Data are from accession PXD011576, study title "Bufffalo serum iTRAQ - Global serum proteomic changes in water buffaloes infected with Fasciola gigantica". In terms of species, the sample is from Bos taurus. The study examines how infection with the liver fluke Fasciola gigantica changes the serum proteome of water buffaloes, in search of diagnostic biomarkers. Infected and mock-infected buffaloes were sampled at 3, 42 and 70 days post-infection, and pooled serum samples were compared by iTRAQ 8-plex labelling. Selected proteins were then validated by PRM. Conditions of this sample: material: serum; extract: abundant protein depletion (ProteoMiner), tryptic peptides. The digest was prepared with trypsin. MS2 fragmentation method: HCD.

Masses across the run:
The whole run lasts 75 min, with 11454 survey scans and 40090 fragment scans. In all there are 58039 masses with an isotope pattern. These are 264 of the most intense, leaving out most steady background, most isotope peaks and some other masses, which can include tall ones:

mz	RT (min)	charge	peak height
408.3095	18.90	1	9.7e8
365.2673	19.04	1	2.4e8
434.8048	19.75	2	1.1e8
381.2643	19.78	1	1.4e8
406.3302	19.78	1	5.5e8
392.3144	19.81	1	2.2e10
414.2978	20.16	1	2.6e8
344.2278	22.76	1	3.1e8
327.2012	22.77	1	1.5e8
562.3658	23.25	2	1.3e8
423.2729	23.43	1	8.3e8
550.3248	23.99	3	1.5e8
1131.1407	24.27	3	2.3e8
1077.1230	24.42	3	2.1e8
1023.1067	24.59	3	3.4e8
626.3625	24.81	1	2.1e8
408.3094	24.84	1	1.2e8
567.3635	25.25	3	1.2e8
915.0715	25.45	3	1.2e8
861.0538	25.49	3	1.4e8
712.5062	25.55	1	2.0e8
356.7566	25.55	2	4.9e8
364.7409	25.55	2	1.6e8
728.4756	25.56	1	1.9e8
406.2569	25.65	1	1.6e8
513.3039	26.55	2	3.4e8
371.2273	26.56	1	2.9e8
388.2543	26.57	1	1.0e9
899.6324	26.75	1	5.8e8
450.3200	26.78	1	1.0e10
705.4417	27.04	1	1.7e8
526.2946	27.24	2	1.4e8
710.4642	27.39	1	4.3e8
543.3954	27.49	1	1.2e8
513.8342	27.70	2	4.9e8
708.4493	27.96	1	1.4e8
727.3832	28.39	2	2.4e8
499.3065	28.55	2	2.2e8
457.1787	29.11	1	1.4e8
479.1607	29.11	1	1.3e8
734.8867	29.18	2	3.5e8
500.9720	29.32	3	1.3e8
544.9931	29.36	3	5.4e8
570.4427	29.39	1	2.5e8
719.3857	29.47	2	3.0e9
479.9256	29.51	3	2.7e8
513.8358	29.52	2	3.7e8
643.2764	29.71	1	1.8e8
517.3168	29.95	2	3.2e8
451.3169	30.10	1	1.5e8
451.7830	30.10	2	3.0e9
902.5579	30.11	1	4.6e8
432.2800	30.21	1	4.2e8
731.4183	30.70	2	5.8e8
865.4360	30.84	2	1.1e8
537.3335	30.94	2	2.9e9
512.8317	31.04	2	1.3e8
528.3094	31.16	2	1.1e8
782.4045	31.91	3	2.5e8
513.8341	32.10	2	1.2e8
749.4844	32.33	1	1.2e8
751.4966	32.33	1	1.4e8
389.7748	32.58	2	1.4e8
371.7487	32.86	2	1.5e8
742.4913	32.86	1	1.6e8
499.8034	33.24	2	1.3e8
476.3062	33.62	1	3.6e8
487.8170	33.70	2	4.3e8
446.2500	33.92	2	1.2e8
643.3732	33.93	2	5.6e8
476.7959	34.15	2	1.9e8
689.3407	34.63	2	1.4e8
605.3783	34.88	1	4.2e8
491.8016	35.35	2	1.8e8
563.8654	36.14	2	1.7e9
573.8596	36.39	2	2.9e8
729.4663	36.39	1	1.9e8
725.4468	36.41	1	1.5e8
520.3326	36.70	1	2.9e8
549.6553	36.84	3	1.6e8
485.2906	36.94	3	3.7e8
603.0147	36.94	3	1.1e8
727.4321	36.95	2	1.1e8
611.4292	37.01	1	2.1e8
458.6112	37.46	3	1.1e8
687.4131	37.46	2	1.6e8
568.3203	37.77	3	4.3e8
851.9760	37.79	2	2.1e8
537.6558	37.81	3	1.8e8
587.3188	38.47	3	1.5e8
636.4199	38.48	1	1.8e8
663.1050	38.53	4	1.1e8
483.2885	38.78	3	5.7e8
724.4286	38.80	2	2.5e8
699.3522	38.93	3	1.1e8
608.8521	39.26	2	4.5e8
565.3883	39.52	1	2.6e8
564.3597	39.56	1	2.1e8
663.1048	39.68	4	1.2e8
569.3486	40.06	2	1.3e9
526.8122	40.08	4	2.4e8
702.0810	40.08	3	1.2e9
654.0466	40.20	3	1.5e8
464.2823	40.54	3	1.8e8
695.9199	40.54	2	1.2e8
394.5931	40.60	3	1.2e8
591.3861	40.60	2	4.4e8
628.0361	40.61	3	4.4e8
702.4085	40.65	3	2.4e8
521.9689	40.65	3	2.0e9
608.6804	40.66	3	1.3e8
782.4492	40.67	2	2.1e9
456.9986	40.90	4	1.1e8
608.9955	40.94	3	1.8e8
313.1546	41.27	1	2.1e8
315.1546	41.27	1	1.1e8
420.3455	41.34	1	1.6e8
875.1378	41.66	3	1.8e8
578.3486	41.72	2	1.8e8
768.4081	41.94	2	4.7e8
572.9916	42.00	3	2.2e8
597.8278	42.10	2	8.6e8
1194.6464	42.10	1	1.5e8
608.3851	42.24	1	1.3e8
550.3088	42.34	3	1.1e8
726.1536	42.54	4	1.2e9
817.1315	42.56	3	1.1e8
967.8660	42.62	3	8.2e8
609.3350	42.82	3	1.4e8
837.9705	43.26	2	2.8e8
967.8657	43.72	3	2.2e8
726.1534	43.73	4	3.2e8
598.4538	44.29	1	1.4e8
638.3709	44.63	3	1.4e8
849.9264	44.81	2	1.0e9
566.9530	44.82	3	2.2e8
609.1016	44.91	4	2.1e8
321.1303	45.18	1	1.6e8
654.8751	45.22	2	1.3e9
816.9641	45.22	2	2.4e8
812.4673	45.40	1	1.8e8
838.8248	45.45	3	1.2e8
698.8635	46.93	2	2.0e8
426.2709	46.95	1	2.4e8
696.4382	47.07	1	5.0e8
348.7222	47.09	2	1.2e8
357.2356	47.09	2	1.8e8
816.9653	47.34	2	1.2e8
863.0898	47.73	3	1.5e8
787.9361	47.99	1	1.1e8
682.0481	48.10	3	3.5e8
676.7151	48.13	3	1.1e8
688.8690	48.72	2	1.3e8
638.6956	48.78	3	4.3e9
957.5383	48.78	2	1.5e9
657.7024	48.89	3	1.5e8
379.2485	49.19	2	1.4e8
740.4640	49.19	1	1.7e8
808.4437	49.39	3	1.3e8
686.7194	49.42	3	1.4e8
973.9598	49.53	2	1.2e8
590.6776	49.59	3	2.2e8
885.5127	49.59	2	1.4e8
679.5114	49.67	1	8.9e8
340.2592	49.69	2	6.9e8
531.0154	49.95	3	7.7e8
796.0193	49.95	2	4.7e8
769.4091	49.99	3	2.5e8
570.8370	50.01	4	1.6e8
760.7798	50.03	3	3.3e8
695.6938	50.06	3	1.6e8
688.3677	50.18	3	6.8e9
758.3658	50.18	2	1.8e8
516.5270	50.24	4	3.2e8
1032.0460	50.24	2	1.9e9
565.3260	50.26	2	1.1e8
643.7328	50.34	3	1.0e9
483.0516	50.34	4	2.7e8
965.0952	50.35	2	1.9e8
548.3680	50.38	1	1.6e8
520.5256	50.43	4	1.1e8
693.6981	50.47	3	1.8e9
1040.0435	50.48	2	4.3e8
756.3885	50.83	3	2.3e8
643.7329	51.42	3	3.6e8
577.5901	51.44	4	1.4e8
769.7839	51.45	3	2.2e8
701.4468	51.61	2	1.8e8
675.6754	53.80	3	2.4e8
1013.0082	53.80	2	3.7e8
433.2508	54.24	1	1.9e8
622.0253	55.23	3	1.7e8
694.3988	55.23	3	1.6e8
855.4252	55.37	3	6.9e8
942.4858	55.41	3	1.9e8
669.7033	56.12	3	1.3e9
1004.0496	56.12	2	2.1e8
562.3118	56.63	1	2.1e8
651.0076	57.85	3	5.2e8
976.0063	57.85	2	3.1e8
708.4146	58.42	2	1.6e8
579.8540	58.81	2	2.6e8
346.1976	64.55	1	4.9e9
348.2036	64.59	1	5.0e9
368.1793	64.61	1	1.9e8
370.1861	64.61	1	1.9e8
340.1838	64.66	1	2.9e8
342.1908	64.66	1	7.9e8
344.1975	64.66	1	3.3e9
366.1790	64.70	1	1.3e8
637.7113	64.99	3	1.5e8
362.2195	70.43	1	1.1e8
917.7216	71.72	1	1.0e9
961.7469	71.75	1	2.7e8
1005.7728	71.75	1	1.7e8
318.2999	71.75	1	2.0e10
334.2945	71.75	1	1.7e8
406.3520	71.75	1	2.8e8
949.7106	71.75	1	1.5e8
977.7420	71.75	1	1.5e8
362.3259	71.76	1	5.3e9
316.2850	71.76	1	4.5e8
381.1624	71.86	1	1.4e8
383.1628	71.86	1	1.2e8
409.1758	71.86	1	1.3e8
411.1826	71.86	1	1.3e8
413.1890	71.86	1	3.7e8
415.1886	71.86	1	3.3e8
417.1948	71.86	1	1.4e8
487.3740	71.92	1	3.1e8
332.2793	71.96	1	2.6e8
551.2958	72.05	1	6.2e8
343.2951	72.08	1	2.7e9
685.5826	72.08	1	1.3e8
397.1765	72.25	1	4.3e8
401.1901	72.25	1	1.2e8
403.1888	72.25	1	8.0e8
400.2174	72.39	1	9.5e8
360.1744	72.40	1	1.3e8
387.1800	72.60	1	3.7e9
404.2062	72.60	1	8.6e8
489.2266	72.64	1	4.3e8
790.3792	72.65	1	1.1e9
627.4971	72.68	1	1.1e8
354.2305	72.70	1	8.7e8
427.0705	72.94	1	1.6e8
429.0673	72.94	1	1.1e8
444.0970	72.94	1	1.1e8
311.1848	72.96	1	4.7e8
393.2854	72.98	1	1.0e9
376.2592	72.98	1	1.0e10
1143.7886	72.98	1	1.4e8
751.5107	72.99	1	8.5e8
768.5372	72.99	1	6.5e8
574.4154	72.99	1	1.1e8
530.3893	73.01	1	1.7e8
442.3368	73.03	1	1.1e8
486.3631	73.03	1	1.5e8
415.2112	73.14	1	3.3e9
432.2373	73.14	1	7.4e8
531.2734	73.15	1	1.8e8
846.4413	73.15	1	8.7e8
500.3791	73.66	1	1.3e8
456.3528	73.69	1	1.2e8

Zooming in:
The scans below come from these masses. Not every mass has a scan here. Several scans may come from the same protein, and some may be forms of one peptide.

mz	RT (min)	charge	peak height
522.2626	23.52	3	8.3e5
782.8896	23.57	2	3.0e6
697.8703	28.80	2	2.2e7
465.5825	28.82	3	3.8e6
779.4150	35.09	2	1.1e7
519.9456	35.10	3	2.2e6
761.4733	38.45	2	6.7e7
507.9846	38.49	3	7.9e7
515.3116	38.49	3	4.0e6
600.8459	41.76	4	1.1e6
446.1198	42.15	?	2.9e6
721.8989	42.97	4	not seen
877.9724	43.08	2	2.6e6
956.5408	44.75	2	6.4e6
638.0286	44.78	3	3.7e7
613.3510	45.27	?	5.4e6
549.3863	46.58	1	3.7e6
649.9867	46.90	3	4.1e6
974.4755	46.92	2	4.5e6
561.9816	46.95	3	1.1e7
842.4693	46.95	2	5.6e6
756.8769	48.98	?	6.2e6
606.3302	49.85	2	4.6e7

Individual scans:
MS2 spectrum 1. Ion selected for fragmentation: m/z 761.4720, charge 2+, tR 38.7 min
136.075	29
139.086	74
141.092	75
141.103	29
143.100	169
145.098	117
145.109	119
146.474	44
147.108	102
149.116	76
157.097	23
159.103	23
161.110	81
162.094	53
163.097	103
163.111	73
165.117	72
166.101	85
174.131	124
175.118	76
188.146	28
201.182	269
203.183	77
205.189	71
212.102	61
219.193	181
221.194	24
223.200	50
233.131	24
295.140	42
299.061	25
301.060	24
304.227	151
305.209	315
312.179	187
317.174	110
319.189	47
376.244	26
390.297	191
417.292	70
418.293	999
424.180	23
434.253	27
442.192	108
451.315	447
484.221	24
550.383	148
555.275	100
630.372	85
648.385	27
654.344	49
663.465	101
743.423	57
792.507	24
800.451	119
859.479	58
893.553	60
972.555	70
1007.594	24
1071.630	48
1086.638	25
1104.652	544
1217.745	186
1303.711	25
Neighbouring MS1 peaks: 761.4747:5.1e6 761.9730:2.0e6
Putative peptide: (+304.21)-LPNTELVK(+304.21), 0.99
Protein: Ovarian and testicular apolipoprotein N (ApoN, Q68RU0, Bos taurus)
Fragment annotation: {"b1": 418.293, "y7": 1104.652, "y1": 451.315, "tag ion": 305.209, "a1": 390.297, "y2": 550.383, "internal PNTE": 442.192, "y3": 663.465, "internal PNTEL": 555.275, "b6": 972.555, "y5": 893.553, "b5": 859.479, "internal PNTELV": 654.344, "b7": 1071.630, "y7-H2O": 1086.638, "y6": 1007.594, "y4": 792.507}

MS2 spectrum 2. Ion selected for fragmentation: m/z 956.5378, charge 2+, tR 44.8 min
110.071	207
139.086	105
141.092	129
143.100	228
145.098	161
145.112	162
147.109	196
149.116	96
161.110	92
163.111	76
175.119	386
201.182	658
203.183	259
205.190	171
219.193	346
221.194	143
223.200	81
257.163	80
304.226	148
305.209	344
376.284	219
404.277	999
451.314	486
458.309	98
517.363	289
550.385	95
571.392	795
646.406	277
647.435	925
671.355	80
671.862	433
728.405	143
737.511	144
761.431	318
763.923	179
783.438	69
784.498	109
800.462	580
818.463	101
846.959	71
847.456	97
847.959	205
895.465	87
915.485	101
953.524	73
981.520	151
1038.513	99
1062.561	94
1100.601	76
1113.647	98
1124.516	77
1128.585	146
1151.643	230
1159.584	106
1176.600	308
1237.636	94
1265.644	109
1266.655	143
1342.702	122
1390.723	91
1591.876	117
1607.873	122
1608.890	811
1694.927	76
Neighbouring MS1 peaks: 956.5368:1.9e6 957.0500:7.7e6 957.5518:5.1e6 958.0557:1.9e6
Putative peptide: (+304.21)-VIEN(+0.98)GYFHPVK(+304.21), 0.99
Protein: Coagulation factor XIII B chain (F13B, Q2TBQ1, Bos taurus)
Fragment annotation: {"b1": 404.277, "y3": 647.435, "y1": 451.314, "tag ion": 305.209, "b4": 761.431, "b2": 517.363, "b3": 646.406, "y7": 1151.643, "a1": 376.284, "immonium H": 110.071, "b6": 981.520, "b7": 1128.585, "y8": 1266.655, "y4": 784.498, "b8": 1265.644, "b5": 818.463, "y2": 550.385, "a6": 953.524}

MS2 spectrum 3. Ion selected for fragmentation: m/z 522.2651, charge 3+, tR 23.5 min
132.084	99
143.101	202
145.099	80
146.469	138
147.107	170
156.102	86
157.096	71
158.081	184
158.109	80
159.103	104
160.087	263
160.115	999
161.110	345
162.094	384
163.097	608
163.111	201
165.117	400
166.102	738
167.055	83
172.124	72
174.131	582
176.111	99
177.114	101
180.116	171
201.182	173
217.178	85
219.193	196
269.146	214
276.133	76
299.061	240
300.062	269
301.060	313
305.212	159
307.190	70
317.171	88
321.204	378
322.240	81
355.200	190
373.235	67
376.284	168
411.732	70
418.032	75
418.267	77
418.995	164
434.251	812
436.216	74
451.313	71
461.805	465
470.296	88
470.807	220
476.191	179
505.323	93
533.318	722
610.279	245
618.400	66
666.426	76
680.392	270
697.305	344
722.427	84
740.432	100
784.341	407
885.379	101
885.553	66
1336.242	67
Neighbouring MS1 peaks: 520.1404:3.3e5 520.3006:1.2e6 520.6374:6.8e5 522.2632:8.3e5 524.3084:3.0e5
Putative peptide: (+304.21)-EVFTSSSSSSSR, 0.90
Protein: Keratin, type I cytoskeletal 16 (KRT16, P08779, Homo sapiens) (or a close relative), a common contaminant
Fragment annotation: {"b1": 434.251, "b2": 533.318, "y8": 784.341, "y7": 697.305, "b3": 680.392, "y6": 610.279, "tag ion": 305.212, "y9": 885.379, "a2": 505.323, "y4": 436.216}

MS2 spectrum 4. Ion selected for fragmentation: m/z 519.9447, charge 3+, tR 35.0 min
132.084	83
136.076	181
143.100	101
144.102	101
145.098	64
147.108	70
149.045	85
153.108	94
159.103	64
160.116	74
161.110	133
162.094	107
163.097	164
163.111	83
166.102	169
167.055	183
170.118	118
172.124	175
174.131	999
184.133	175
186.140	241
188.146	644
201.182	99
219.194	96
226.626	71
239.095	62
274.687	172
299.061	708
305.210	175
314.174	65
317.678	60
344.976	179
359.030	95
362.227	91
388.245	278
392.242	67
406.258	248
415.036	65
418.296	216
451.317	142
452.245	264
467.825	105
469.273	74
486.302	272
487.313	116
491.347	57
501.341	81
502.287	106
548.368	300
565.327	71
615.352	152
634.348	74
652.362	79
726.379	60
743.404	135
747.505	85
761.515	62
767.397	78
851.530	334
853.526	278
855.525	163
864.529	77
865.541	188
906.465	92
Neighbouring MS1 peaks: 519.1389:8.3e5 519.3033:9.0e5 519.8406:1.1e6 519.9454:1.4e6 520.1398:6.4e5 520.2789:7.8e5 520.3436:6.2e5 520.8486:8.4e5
Putative peptide: (+304.21)-M(+15.99)LSYQEPLRT, 0.90
Protein: Coagulation factor XIII B chain (F13B, Q2TBQ1, Bos taurus)
Fragment annotation: {"y4": 486.302, "b1": 452.245, "immonium Y": 136.076, "tag ion": 305.210, "y5": 615.352, "y6": 743.404, "y7": 906.465, "b3": 652.362, "b3-H2O": 634.348, "y4-NH3": 469.273, "b2": 565.327, "y6-NH3": 726.379}

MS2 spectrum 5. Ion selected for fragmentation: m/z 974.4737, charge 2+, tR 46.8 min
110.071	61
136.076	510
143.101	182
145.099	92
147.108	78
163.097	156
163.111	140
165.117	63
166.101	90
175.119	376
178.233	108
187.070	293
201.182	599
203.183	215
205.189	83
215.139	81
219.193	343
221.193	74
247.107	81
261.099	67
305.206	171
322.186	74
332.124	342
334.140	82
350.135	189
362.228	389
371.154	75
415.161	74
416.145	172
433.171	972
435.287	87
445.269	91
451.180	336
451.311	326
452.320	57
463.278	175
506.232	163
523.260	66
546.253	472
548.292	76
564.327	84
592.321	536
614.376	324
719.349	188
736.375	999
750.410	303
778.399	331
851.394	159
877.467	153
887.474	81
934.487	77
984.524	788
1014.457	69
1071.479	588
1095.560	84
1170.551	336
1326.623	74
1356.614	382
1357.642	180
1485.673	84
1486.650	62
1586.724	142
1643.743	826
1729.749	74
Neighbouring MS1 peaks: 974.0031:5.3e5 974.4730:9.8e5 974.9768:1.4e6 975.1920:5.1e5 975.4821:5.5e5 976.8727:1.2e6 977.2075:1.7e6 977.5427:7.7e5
Putative peptide: (+304.21)-GTEWVGYDNVNSFR, 0.99
Protein: Acidic mammalian chitinase (CHIA, Q95M17, Bos taurus)
Fragment annotation: {"y6": 736.375, "y9": 1071.479, "b3": 592.321, "immonium Y": 136.076, "b1": 362.228, "y11": 1356.614, "y1": 175.119, "y10": 1170.551, "b4": 778.399, "a4": 750.410, "y6-NH3": 719.349, "b2": 463.278, "y4-NH3": 506.232, "y7": 851.394, "b5": 877.467, "y13": 1586.724, "b2-H2O": 445.269, "a2": 435.287, "a3": 564.327, "y12": 1485.673, "b6": 934.487, "b9": 1326.623, "y2": 322.186, "y8": 1014.457, "y4": 523.260}

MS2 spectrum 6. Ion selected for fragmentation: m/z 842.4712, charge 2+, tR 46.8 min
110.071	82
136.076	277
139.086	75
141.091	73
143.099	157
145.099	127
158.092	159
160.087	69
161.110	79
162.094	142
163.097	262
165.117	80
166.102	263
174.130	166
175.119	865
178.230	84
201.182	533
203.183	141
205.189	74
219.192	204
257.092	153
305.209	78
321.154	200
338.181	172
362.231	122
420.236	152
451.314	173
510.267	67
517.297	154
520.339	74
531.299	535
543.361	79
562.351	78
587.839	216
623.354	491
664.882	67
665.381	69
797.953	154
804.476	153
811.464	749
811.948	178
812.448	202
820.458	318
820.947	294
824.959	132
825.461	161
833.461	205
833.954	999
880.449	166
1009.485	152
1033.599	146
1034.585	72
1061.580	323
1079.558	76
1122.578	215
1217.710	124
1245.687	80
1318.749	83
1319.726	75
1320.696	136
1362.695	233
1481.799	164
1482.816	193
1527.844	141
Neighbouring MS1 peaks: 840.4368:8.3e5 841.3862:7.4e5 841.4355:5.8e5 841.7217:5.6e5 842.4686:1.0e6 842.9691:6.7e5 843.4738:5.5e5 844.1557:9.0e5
Putative peptide: (+304.21)-TRLEQEIATYR, 0.99
Protein: Keratin, type I cytoskeletal 16 (KRT16, P08779, Homo sapiens) (or a close relative), a common contaminant
Fragment annotation: {"prec-NH3²⁺": 833.954, "y1": 175.119, "b6²⁺": 531.299, "y5": 623.354, "b6": 1061.580, "immonium Y": 136.076, "b7²⁺": 587.839, "y9": 1122.578, "prec-H2O²⁺": 833.461, "y2-NH3": 321.154, "y2": 338.181, "y7": 880.449, "y1-NH3": 158.092, "b4": 804.476, "y8": 1009.485, "a8": 1217.710, "b8": 1245.687, "b2": 562.351, "tag ion": 305.209, "b9-NH3²⁺": 665.381, "y4": 510.267, "b9-H2O²⁺": 664.882}

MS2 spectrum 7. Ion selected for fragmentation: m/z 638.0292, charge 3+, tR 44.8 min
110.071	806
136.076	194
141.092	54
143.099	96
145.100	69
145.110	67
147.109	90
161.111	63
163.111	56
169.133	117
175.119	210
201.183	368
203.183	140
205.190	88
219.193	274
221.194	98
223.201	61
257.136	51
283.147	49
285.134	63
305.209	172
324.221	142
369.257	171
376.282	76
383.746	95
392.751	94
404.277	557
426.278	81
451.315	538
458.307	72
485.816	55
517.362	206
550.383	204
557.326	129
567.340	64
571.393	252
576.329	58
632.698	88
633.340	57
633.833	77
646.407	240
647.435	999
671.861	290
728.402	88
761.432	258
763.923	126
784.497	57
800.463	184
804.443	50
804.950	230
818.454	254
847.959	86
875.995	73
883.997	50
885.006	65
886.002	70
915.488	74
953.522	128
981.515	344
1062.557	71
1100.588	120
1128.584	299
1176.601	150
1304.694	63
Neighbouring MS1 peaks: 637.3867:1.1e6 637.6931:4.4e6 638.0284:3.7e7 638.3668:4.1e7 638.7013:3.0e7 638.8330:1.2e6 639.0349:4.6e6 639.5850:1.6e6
Same neutral mass as scan 2, in a different charge state and at about the same time. Shared peaks include that scan's b4, b5, b6, b7, y1, y2, y3 and y4.
Putative peptide: (+304.21)-VIEN(+0.98)GYFHPVK(+304.21), 0.99
Protein: Coagulation factor XIII B chain (F13B, Q2TBQ1, Bos taurus)
Fragment annotation: {"y3": 647.435, "immonium H": 110.071, "b1": 404.277, "y1": 451.315, "b6": 981.515, "b7": 1128.584, "b4": 761.432, "b5": 818.454, "b3": 646.407, "b2": 517.362, "y2": 550.383, "immonium Y": 136.076, "tag ion": 305.209, "y3²⁺": 324.221, "a6": 953.522, "a7": 1100.588, "y4²⁺": 392.751, "y8²⁺": 633.833, "a1": 376.282, "internal FH": 285.134, "y7²⁺": 576.329, "y4": 784.497}

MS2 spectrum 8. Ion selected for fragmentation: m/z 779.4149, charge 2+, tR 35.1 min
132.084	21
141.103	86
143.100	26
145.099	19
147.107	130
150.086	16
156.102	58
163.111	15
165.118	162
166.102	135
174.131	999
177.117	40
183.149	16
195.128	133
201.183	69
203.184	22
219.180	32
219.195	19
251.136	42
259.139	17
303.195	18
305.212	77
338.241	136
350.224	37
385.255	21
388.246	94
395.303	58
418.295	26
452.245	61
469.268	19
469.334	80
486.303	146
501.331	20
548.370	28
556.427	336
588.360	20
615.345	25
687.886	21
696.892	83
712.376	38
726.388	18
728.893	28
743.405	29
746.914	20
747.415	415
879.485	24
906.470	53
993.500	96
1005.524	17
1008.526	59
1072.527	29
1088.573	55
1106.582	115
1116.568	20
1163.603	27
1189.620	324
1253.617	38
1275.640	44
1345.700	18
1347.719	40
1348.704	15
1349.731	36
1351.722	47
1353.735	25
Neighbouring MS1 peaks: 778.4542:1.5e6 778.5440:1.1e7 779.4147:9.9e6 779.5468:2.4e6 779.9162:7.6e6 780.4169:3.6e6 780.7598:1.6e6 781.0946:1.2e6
Same neutral mass as scan 4, in a different charge state and at about the same time. Shared peaks include scan 4's b1, y4, y5, y6 and y7.
Putative peptide: (+304.21)-M(+15.99)LSYQEPLRT, 0.90
Protein: Coagulation factor XIII B chain (F13B, Q2TBQ1, Bos taurus)
Fragment annotation: {"prec-CH4SO²⁺": 747.415, "y4": 486.303, "y9": 1106.582, "y8": 993.500, "tag ion": 305.212, "b1": 452.245, "b6-CH4SO": 1008.526, "y9-H2O": 1088.573, "y7": 906.470, "y6": 743.405, "b6": 1072.527, "y5": 615.345, "b5-CH4SO": 879.485, "b2-CH4SO": 501.331, "y2-NH3": 259.139}

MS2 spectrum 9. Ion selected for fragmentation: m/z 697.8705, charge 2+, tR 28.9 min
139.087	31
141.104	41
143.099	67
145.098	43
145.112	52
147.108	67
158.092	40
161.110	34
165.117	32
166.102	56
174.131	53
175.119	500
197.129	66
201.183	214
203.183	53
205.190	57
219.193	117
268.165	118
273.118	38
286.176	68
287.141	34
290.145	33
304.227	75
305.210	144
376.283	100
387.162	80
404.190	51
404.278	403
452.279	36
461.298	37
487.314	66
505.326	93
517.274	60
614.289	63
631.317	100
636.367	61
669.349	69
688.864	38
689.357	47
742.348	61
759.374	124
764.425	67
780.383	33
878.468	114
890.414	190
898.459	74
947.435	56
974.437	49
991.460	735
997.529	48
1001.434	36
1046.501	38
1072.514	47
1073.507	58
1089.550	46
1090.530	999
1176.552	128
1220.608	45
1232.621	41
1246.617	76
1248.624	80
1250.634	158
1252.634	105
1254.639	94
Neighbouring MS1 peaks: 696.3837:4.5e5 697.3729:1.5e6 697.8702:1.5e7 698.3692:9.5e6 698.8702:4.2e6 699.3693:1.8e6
Putative peptide: (+304.21)-VTMQNLNDR, 0.99
Protein: Keratin, type I cytoskeletal 16 (KRT16, P08779, Homo sapiens) (or a close relative), a common contaminant
Fragment annotation: {"y8": 991.460, "y1": 175.119, "b1": 404.278, "y7": 890.414, "tag ion": 305.210, "y6": 759.374, "b5": 878.468, "y5": 631.317, "a1": 376.283, "b2": 505.326, "y3-NH3": 387.162, "b4": 764.425, "b2-H2O": 487.314, "y5-NH3": 614.289, "b3": 636.367, "y6-NH3": 742.348, "y4": 517.274, "y3": 404.190, "y8-NH3": 974.437, "prec-NH3²⁺": 689.357, "b8": 1220.608, "y1-NH3": 158.092, "y2-NH3": 273.118, "prec-H2O²⁺": 688.864, "y2": 290.145}

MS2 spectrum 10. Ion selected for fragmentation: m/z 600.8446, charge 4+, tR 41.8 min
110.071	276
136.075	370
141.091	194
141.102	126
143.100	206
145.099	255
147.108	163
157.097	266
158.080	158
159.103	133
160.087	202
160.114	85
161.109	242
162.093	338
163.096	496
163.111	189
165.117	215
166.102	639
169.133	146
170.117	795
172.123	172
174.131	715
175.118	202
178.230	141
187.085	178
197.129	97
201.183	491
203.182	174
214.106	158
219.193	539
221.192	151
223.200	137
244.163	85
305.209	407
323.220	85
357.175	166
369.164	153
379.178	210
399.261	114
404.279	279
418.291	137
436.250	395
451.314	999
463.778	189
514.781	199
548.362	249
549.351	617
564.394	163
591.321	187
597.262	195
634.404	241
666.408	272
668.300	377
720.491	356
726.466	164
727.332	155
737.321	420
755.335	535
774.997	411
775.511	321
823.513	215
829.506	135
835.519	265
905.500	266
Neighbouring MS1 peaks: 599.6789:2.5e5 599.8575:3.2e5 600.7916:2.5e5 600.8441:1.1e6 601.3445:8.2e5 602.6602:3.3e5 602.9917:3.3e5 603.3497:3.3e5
Putative peptide: [+304.2054]-MC[+58.0055]ASPPAIK[+304.2054]N[+0.9840]GVIK[+304.2054], 0.90
Protein: Coagulation factor XIII B chain (F13B, Q2TBQ1, Bos taurus)
Fragment annotation: {"y1": 451.314, "y10³⁺": 549.351, "b4": 755.335, "b4-H2O": 737.321, "y9²⁺": 774.997, "tag ion": 305.209, "b1": 436.250, "b3": 668.300, "y4": 720.491, "y5": 835.519, "y6²⁺": 634.404, "y10²⁺": 823.513, "b2": 597.262, "y8²⁺": 726.466, "y2": 564.394, "a4": 727.332, "internal PAIK[+304.2054]N[+0.9840]": 829.506}

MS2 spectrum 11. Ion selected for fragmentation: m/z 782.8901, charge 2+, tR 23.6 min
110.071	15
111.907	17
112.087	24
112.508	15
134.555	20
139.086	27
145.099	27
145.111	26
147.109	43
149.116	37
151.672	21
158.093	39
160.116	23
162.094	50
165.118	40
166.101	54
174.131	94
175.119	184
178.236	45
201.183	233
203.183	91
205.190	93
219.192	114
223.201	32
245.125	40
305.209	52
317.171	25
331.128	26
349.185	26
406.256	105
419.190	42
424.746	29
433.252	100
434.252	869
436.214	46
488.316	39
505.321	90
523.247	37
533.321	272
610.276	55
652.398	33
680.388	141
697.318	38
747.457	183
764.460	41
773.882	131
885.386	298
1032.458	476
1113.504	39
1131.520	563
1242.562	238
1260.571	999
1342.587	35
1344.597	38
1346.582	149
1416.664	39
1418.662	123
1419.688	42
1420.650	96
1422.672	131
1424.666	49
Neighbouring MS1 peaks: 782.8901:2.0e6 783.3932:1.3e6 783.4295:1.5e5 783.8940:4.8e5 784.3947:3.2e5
Same neutral mass as scan 3, in a different charge state and at about the same time. The peaks in common include scan 3's b1, b2, b3, y4, y6, y7 and y9.
Putative peptide: (+304.21)-EVFTSSSSSSSR, 0.99
Protein: Keratin, type I cytoskeletal 16 (KRT16, P08779, Homo sapiens) (or a close relative), a common contaminant
Fragment annotation: {"b1": 434.252, "y11": 1131.520, "y10": 1032.458, "y9": 885.386, "b2": 533.321, "y1": 175.119, "b3": 680.388, "prec-H2O²⁺": 773.882, "a1": 406.256, "a2": 505.321, "y6": 610.276, "tag ion": 305.209, "y4": 436.214, "y4-NH3": 419.190, "y2-NH3": 245.125, "y1-NH3": 158.093, "y11-H2O": 1113.504, "y7": 697.318, "y5": 523.247, "a3": 652.398, "y3": 349.185, "immonium R-NH3": 112.087}

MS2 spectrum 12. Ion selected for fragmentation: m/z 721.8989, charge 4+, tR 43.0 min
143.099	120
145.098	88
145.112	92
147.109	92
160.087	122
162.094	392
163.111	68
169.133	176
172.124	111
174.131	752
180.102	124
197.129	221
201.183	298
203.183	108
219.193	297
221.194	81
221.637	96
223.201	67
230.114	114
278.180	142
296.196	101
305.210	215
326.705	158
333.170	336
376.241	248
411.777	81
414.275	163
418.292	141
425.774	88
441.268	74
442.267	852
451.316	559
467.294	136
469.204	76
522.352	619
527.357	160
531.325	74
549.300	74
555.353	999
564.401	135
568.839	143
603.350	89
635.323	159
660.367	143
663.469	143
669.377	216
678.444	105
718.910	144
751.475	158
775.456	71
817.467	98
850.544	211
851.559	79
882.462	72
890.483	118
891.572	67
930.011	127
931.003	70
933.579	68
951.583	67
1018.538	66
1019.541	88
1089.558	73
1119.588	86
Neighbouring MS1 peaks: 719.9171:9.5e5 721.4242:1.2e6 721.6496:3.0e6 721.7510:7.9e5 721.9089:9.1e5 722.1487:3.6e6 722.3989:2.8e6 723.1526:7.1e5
Putative peptide: (+304.21)-HLFTVLVQETREAFEQEAK(+304.21) picked at isotope +1, 0.30
Protein: Acidic mammalian chitinase (CHIA, Q95M17, Bos taurus), if the peptide is right
Fragment annotation: {"b2": 555.353, "b1": 442.267, "y2": 522.352, "y1": 451.316, "tag ion": 305.210, "a1": 414.275, "a2": 527.357, "b2²⁺": 278.180, "y5-H2O": 890.483, "b1²⁺": 221.637}

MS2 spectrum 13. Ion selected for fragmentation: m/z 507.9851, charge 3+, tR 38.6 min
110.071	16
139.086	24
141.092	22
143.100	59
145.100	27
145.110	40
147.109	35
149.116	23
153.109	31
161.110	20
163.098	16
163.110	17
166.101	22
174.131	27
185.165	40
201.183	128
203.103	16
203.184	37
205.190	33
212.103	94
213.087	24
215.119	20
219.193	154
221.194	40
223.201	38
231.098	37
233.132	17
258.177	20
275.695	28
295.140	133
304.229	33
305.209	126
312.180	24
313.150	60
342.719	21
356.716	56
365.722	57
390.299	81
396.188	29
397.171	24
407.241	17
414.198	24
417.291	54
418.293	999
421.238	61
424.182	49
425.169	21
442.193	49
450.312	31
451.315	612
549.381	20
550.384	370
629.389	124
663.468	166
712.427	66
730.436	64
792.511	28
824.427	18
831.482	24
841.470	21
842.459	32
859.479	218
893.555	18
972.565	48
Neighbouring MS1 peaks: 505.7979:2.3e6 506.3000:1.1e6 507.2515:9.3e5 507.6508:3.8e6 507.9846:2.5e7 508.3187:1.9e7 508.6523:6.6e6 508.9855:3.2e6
The same neutral mass as scan 1, at another charge and at about the same time. Recurring here: that scan's b1, b5, b6, y1, y2, y3, y4 and y5.
Putative peptide: (+304.21)-LPNTELVK(+304.21), 0.99
Protein: Ovarian and testicular apolipoprotein N (ApoN, Q68RU0, Bos taurus)
Fragment annotation: {"b1": 418.293, "y1": 451.315, "y2": 550.384, "b5": 859.479, "y3": 663.468, "internal PNT-H2O": 295.140, "tag ion": 305.209, "b3": 629.389, "internal PN": 212.103, "a1": 390.299, "b4-H2O": 712.427, "b4": 730.436, "internal PNT": 313.150, "internal PNTE": 442.193, "b6": 972.565, "internal TE": 231.098, "b5-NH3": 842.459, "y2²⁺": 275.695, "y4": 792.511, "internal TE-H2O": 213.087, "a5": 831.482, "b5-H2O": 841.470, "y5": 893.555, "internal TE-CO": 203.103}

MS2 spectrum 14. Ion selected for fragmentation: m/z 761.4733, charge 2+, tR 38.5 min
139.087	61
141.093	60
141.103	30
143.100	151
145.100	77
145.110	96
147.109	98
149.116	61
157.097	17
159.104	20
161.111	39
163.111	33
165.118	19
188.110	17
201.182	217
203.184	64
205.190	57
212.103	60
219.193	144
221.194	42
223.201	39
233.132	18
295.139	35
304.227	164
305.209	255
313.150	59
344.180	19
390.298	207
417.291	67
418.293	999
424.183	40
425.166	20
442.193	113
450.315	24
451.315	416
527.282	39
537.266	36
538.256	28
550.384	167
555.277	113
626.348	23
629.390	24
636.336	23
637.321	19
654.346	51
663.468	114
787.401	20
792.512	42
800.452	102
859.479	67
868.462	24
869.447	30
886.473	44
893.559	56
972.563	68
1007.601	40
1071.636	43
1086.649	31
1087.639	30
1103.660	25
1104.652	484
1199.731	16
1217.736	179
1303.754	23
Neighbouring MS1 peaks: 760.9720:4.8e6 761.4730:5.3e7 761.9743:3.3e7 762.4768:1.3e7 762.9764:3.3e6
Same neutral mass as scan 13, in a different charge state and at about the same time. Shared peaks include that scan's b3, b5, b6, y1, y2, y3, y4 and y5.
Putative peptide: (+304.21)-LPNTELVK(+304.21), 0.99
Protein: Ovarian and testicular apolipoprotein N (ApoN, Q68RU0, Bos taurus)
Fragment annotation: {"b1": 418.293, "y7": 1104.652, "y1": 451.315, "tag ion": 305.209, "a1": 390.298, "y2": 550.384, "y3": 663.468, "internal PNTE": 442.193, "internal PNTEL": 555.277, "b6": 972.563, "b5": 859.479, "internal PN": 212.103, "internal PNT": 313.150, "y5": 893.559, "internal PNTELV": 654.346, "b7": 1071.636, "y4": 792.512, "y6": 1007.601, "internal PNT-H2O": 295.139, "y7-H2O": 1086.649, "b3": 629.390, "internal TEL": 344.180}

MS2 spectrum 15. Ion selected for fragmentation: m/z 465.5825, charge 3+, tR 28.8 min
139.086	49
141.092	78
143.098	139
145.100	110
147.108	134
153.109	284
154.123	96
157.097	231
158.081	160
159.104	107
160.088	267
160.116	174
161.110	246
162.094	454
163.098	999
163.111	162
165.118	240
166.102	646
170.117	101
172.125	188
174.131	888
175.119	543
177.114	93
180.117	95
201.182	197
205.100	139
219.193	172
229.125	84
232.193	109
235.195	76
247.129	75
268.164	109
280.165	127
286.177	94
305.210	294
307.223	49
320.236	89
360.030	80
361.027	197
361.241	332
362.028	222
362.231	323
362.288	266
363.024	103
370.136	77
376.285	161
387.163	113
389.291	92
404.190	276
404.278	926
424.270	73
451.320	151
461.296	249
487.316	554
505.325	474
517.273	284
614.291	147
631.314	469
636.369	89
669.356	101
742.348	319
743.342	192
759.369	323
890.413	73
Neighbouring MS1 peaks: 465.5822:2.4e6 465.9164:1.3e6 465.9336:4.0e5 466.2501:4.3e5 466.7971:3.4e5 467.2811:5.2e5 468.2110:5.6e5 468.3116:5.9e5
Same neutral mass as scan 9, at another charge and at about the same time. Recurring here: that scan's b2, b3, y1, y3, y4, y5, y6 and y7.
Putative peptide: (+304.21)-VTMQNLNDR, 0.99
Protein: Keratin, type I cytoskeletal 16 (KRT16, P08779, Homo sapiens) (or a close relative), a common contaminant
Fragment annotation: {"b1": 404.278, "b2-H2O": 487.316, "y1": 175.119, "b2": 505.325, "y5": 631.314, "y6": 759.369, "y6-NH3": 742.348, "tag ion": 305.210, "y4": 517.273, "y3": 404.190, "a1": 376.285, "y5-NH3": 614.291, "y3-NH3": 387.163, "b3": 636.369, "y7": 890.413}

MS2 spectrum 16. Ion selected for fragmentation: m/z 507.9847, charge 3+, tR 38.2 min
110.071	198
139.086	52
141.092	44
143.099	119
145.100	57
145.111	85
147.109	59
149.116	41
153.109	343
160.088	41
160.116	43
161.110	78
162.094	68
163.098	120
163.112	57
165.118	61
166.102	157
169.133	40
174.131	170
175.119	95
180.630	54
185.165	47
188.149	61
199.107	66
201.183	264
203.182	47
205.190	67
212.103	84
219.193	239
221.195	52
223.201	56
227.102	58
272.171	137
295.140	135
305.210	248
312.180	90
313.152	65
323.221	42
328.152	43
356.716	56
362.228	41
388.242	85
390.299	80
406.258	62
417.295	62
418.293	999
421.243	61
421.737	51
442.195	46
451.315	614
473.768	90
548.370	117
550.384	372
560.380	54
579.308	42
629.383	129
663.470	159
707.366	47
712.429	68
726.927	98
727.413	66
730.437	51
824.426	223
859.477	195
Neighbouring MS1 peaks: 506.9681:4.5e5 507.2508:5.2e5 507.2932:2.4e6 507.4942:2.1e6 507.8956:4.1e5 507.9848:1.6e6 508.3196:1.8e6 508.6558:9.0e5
The same neutral mass as scan 14, at another charge and at about the same time. Recurring here: scan 14's b1, b3, b5, y1, y2 and y3.
Putative peptide: (+304.21)-LPNTELVK(+304.21), 0.99
Protein: Ovarian and testicular apolipoprotein N (ApoN, Q68RU0, Bos taurus)
Fragment annotation: {"b1": 418.293, "y1": 451.315, "y2": 550.384, "tag ion": 305.210, "b5": 859.477, "y3": 663.470, "b3": 629.383, "y4-NH3²⁺": 388.242, "a1": 390.299, "b4-H2O": 712.429, "b4": 730.437}

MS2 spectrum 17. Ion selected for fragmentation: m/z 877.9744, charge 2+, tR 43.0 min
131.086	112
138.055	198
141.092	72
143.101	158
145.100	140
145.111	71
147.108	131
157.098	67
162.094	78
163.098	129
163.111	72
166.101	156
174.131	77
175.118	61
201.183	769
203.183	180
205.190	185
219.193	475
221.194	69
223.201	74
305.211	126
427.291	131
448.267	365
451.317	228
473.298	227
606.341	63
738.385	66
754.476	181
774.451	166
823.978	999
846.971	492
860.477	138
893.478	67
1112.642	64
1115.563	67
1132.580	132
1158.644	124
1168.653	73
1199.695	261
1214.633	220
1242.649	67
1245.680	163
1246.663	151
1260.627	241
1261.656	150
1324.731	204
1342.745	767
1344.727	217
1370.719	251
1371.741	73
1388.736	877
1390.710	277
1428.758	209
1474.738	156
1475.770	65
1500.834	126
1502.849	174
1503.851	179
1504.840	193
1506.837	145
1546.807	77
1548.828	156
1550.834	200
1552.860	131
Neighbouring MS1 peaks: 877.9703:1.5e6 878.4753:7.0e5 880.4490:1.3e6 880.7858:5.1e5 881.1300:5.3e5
Putative peptide: unassigned

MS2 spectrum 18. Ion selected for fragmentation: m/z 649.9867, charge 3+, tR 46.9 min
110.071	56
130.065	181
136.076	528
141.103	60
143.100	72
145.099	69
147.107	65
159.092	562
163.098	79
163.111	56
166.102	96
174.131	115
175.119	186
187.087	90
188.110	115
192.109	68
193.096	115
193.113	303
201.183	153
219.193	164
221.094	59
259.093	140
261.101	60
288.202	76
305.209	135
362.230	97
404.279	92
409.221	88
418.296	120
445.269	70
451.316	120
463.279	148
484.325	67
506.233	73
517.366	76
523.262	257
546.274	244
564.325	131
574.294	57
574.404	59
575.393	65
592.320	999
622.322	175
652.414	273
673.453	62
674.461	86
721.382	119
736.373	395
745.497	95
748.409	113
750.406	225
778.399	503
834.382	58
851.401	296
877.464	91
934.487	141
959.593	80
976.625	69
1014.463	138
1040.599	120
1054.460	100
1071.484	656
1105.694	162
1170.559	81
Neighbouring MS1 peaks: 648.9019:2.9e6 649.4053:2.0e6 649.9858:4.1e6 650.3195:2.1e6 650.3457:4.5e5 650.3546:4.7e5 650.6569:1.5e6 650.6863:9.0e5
The same neutral mass as scan 5, at another charge and at about the same time. The peaks in common include scan 5's b6, y1, y4, y6, y7, y8, y9 and y10.
Putative peptide: (+304.21)-GTEWVGYDNVNSFR, 0.99
Protein: Acidic mammalian chitinase (CHIA, Q95M17, Bos taurus)
Fragment annotation: {"b3": 592.320, "y9": 1071.484, "immonium W": 159.092, "immonium Y": 136.076, "b4": 778.399, "y6": 736.373, "y7": 851.401, "y4": 523.262, "a4": 750.406, "y1": 175.119, "y5": 622.322, "b2": 463.279, "b6": 934.487, "y8": 1014.463, "a3": 564.325, "internal GY-CO": 193.096, "y9-NH3": 1054.460, "b1": 362.230, "b5": 877.464, "y3": 409.221, "y10": 1170.559, "y4-NH3": 506.233, "b2-H2O": 445.269, "internal GY": 221.094, "y7-NH3": 834.382}

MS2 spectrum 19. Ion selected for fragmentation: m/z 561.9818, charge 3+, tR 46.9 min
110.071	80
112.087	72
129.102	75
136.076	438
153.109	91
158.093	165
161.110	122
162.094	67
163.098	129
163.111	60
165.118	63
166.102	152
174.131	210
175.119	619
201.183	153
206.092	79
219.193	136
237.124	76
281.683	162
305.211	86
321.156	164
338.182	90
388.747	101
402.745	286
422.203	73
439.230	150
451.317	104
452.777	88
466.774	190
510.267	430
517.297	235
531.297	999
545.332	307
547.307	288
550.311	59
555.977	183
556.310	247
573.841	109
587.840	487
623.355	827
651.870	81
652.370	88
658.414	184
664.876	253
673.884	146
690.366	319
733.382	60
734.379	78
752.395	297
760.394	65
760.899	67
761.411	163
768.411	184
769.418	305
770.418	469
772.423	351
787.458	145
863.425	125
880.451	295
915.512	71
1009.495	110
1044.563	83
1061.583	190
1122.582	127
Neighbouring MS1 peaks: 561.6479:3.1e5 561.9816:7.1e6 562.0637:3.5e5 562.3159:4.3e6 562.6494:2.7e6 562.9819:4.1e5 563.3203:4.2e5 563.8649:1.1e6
Same neutral mass as scan 6, at another charge and at about the same time. Shared peaks include scan 6's b7²⁺, y1, y2, y4, y5, y7, y8 and y9.
Putative peptide: (+304.21)-TRLEQEIATYR, 0.99
Protein: Keratin, type I cytoskeletal 16 (KRT16, P08779, Homo sapiens) (or a close relative), a common contaminant
Fragment annotation: {"b6²⁺": 531.297, "y5": 623.355, "y1": 175.119, "b7²⁺": 587.840, "immonium Y": 136.076, "y4": 510.267, "b2-NH3": 545.332, "y6": 752.395, "y7": 880.451, "b4²⁺": 402.745, "b9-H2O²⁺": 664.876, "prec-NH3³⁺": 556.310, "b5²⁺": 466.774, "b6": 1061.583, "b3-NH3": 658.414, "prec-H2O³⁺": 555.977, "y1-NH3": 158.093, "y2-NH3": 321.156, "b2²⁺": 281.683, "y3": 439.230, "b9²⁺": 673.884, "b4-NH3": 787.458, "y9": 1122.582, "y7-NH3": 863.425, "y8": 1009.495, "y2": 338.182, "tag ion": 305.211, "b6-NH3": 1044.563, "y6-H2O": 734.379, "y3-NH3": 422.203, "immonium R-NH3": 112.087, "b5-NH3": 915.512}

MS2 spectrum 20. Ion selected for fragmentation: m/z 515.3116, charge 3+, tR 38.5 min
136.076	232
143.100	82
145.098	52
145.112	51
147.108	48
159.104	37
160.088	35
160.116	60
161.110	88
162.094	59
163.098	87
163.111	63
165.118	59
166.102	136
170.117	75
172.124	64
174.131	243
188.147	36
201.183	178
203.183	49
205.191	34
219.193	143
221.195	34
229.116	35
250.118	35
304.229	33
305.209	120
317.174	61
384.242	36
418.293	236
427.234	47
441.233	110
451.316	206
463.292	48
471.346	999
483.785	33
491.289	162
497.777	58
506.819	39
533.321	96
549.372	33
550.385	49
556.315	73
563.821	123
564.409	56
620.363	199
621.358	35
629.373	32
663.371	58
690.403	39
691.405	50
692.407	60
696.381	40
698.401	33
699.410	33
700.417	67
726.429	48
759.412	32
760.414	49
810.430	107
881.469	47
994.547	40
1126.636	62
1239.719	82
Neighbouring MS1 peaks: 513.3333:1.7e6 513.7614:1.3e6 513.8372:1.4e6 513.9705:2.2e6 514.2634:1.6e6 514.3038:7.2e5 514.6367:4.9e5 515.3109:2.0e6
Putative peptide: (+304.21)-LPNTELVK(+304.21) and a sodium ion in place of a proton (+21.982 Da), position not fixed by the fragments, 0.40
Protein: Ovarian and testicular apolipoprotein N (ApoN, Q68RU0, Bos taurus), if the peptide is right
Fragment annotation: {"b1": 418.293, "y1": 451.316, "y7²⁺": 563.821, "tag ion": 305.209, "y7": 1126.636, "y2": 550.385, "b5": 881.469, "b6": 994.547}

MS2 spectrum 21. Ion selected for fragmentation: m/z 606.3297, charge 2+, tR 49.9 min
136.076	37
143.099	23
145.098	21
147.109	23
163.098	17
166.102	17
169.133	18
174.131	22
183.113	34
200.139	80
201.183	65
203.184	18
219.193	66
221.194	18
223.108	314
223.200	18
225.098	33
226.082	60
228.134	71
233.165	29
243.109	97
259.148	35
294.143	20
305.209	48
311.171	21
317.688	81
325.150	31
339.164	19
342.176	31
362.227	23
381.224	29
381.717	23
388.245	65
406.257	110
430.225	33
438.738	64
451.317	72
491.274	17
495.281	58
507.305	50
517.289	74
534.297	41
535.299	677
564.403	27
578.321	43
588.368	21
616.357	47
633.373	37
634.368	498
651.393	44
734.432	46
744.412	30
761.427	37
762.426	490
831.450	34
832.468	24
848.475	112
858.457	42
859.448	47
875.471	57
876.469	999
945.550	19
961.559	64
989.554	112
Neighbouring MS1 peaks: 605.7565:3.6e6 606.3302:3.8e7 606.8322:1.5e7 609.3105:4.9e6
Putative peptide: (+304.21)-TQ(+0.98)VQNIFG, 0.99
Protein: Ovarian and testicular apolipoprotein N (ApoN, Q68RU0, Bos taurus)
Fragment annotation: {"b5": 876.469, "b2": 535.299, "b3": 634.368, "b4": 762.426, "y2": 223.108, "b6": 989.554, "a5": 848.475, "b1": 406.257, "internal QN": 243.109, "internal VQ-CO": 200.139, "b2-H2O": 517.289, "internal VQ": 228.134, "a6": 961.559, "a2": 507.305, "tag ion": 305.209, "b5-NH3": 859.448, "b3-H2O": 616.357, "a4": 734.432, "b5-H2O": 858.457, "internal VQN": 342.176, "b4-H2O": 744.412}

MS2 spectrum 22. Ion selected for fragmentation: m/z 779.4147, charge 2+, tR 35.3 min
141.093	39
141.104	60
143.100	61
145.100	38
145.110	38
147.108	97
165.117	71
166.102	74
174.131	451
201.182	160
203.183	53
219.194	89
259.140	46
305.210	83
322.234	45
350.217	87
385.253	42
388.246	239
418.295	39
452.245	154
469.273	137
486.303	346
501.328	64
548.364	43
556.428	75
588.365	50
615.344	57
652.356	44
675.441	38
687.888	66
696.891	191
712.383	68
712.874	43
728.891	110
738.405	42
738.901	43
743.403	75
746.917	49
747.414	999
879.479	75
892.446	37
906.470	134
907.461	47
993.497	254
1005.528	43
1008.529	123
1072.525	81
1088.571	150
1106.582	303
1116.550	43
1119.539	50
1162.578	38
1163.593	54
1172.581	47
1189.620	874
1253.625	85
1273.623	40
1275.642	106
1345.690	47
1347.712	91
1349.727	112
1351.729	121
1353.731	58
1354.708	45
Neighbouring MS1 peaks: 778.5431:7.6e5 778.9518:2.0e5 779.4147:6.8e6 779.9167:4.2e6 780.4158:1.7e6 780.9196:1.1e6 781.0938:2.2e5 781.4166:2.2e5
Same precursor as scan 8 and at about the same time. Shared peaks include that scan's b1, b6, y4, y5, y6, y7, y8 and y9.
Putative peptide: (+304.21)-M(+15.99)LSYQEPLRT, 0.99
Protein: Coagulation factor XIII B chain (F13B, Q2TBQ1, Bos taurus)
Fragment annotation: {"prec-CH4SO²⁺": 747.414, "y4": 486.303, "y9": 1106.582, "y8": 993.497, "b1": 452.245, "y9-H2O": 1088.571, "y4-NH3": 469.273, "y7": 906.470, "b6-CH4SO": 1008.529, "tag ion": 305.210, "b6": 1072.525, "y6": 743.403, "b5-CH4SO": 879.479, "y5": 615.344, "b3-CH4SO": 588.365, "y2-NH3": 259.140}

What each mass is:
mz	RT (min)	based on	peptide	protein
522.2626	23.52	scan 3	(+304.21)-EVFTSSSSSSSR	KRT16 of Homo sapiens (or a close relative), a contaminant
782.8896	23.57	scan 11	(+304.21)-EVFTSSSSSSSR	KRT16 of Homo sapiens (or a close relative), a contaminant
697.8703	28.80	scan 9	(+304.21)-VTMQNLNDR	KRT16 of Homo sapiens (or a close relative), a contaminant
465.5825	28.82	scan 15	(+304.21)-VTMQNLNDR	KRT16 of Homo sapiens (or a close relative), a contaminant
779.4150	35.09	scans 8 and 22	(+304.21)-M(+15.99)LSYQEPLRT	F13B
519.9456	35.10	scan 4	(+304.21)-M(+15.99)LSYQEPLRT	F13B
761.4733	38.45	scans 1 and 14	(+304.21)-LPNTELVK(+304.21)	ApoN
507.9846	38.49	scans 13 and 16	(+304.21)-LPNTELVK(+304.21)	ApoN
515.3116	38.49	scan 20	(+304.21)-LPNTELVK(+304.21) plus a sodium ion in place of a proton (+21.982 Da), site not determined (only a guess)	ApoN, if the peptide is right
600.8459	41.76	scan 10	[+304.2054]-MC[+58.0055]ASPPAIK[+304.2054]N[+0.9840]GVIK[+304.2054]	F13B
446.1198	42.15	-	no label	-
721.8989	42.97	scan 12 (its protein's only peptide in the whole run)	(+304.21)-HLFTVLVQETREAFEQEAK(+304.21) picked at isotope +1 (only a guess)	CHIA, if the peptide is right (rests on one peptide)
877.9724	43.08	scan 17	no label	-
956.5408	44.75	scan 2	(+304.21)-VIEN(+0.98)GYFHPVK(+304.21)	F13B
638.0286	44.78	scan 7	(+304.21)-VIEN(+0.98)GYFHPVK(+304.21)	F13B
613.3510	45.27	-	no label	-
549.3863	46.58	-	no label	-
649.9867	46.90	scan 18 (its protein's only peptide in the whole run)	(+304.21)-GTEWVGYDNVNSFR	CHIA (rests on one peptide)
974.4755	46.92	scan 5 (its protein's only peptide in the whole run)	(+304.21)-GTEWVGYDNVNSFR	CHIA (rests on one peptide)
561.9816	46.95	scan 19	(+304.21)-TRLEQEIATYR	KRT16 of Homo sapiens (or a close relative), a contaminant
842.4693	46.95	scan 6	(+304.21)-TRLEQEIATYR	KRT16 of Homo sapiens (or a close relative), a contaminant
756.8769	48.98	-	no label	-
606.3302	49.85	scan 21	(+304.21)-TQ(+0.98)VQNIFG	ApoN

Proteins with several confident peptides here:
- Scans 1, 13, 14, 16 and 21: 2 peptides of Ovarian and testicular apolipoprotein N (ApoN, Q68RU0, Bos taurus). These scans cover residues 180-187 and 252-259 of its 259 residues. Scan 20 may belong here too.
- Scans 2, 4, 7, 8, 10 and 22: 3 peptides of Coagulation factor XIII B chain (F13B, Q2TBQ1, Bos taurus). These scans cover residues 218-228, 523-536 and 652-661 of its 661 residues.
- Scans 3, 6, 9, 11, 15 and 19: 3 peptides of Keratin, type I cytoskeletal 16 (KRT16, P08779, Homo sapiens), a common contaminant. These scans cover residues 119-127, 408-418 and 442-453 of its 473 residues. 2 of the peptides could also come from a close relative.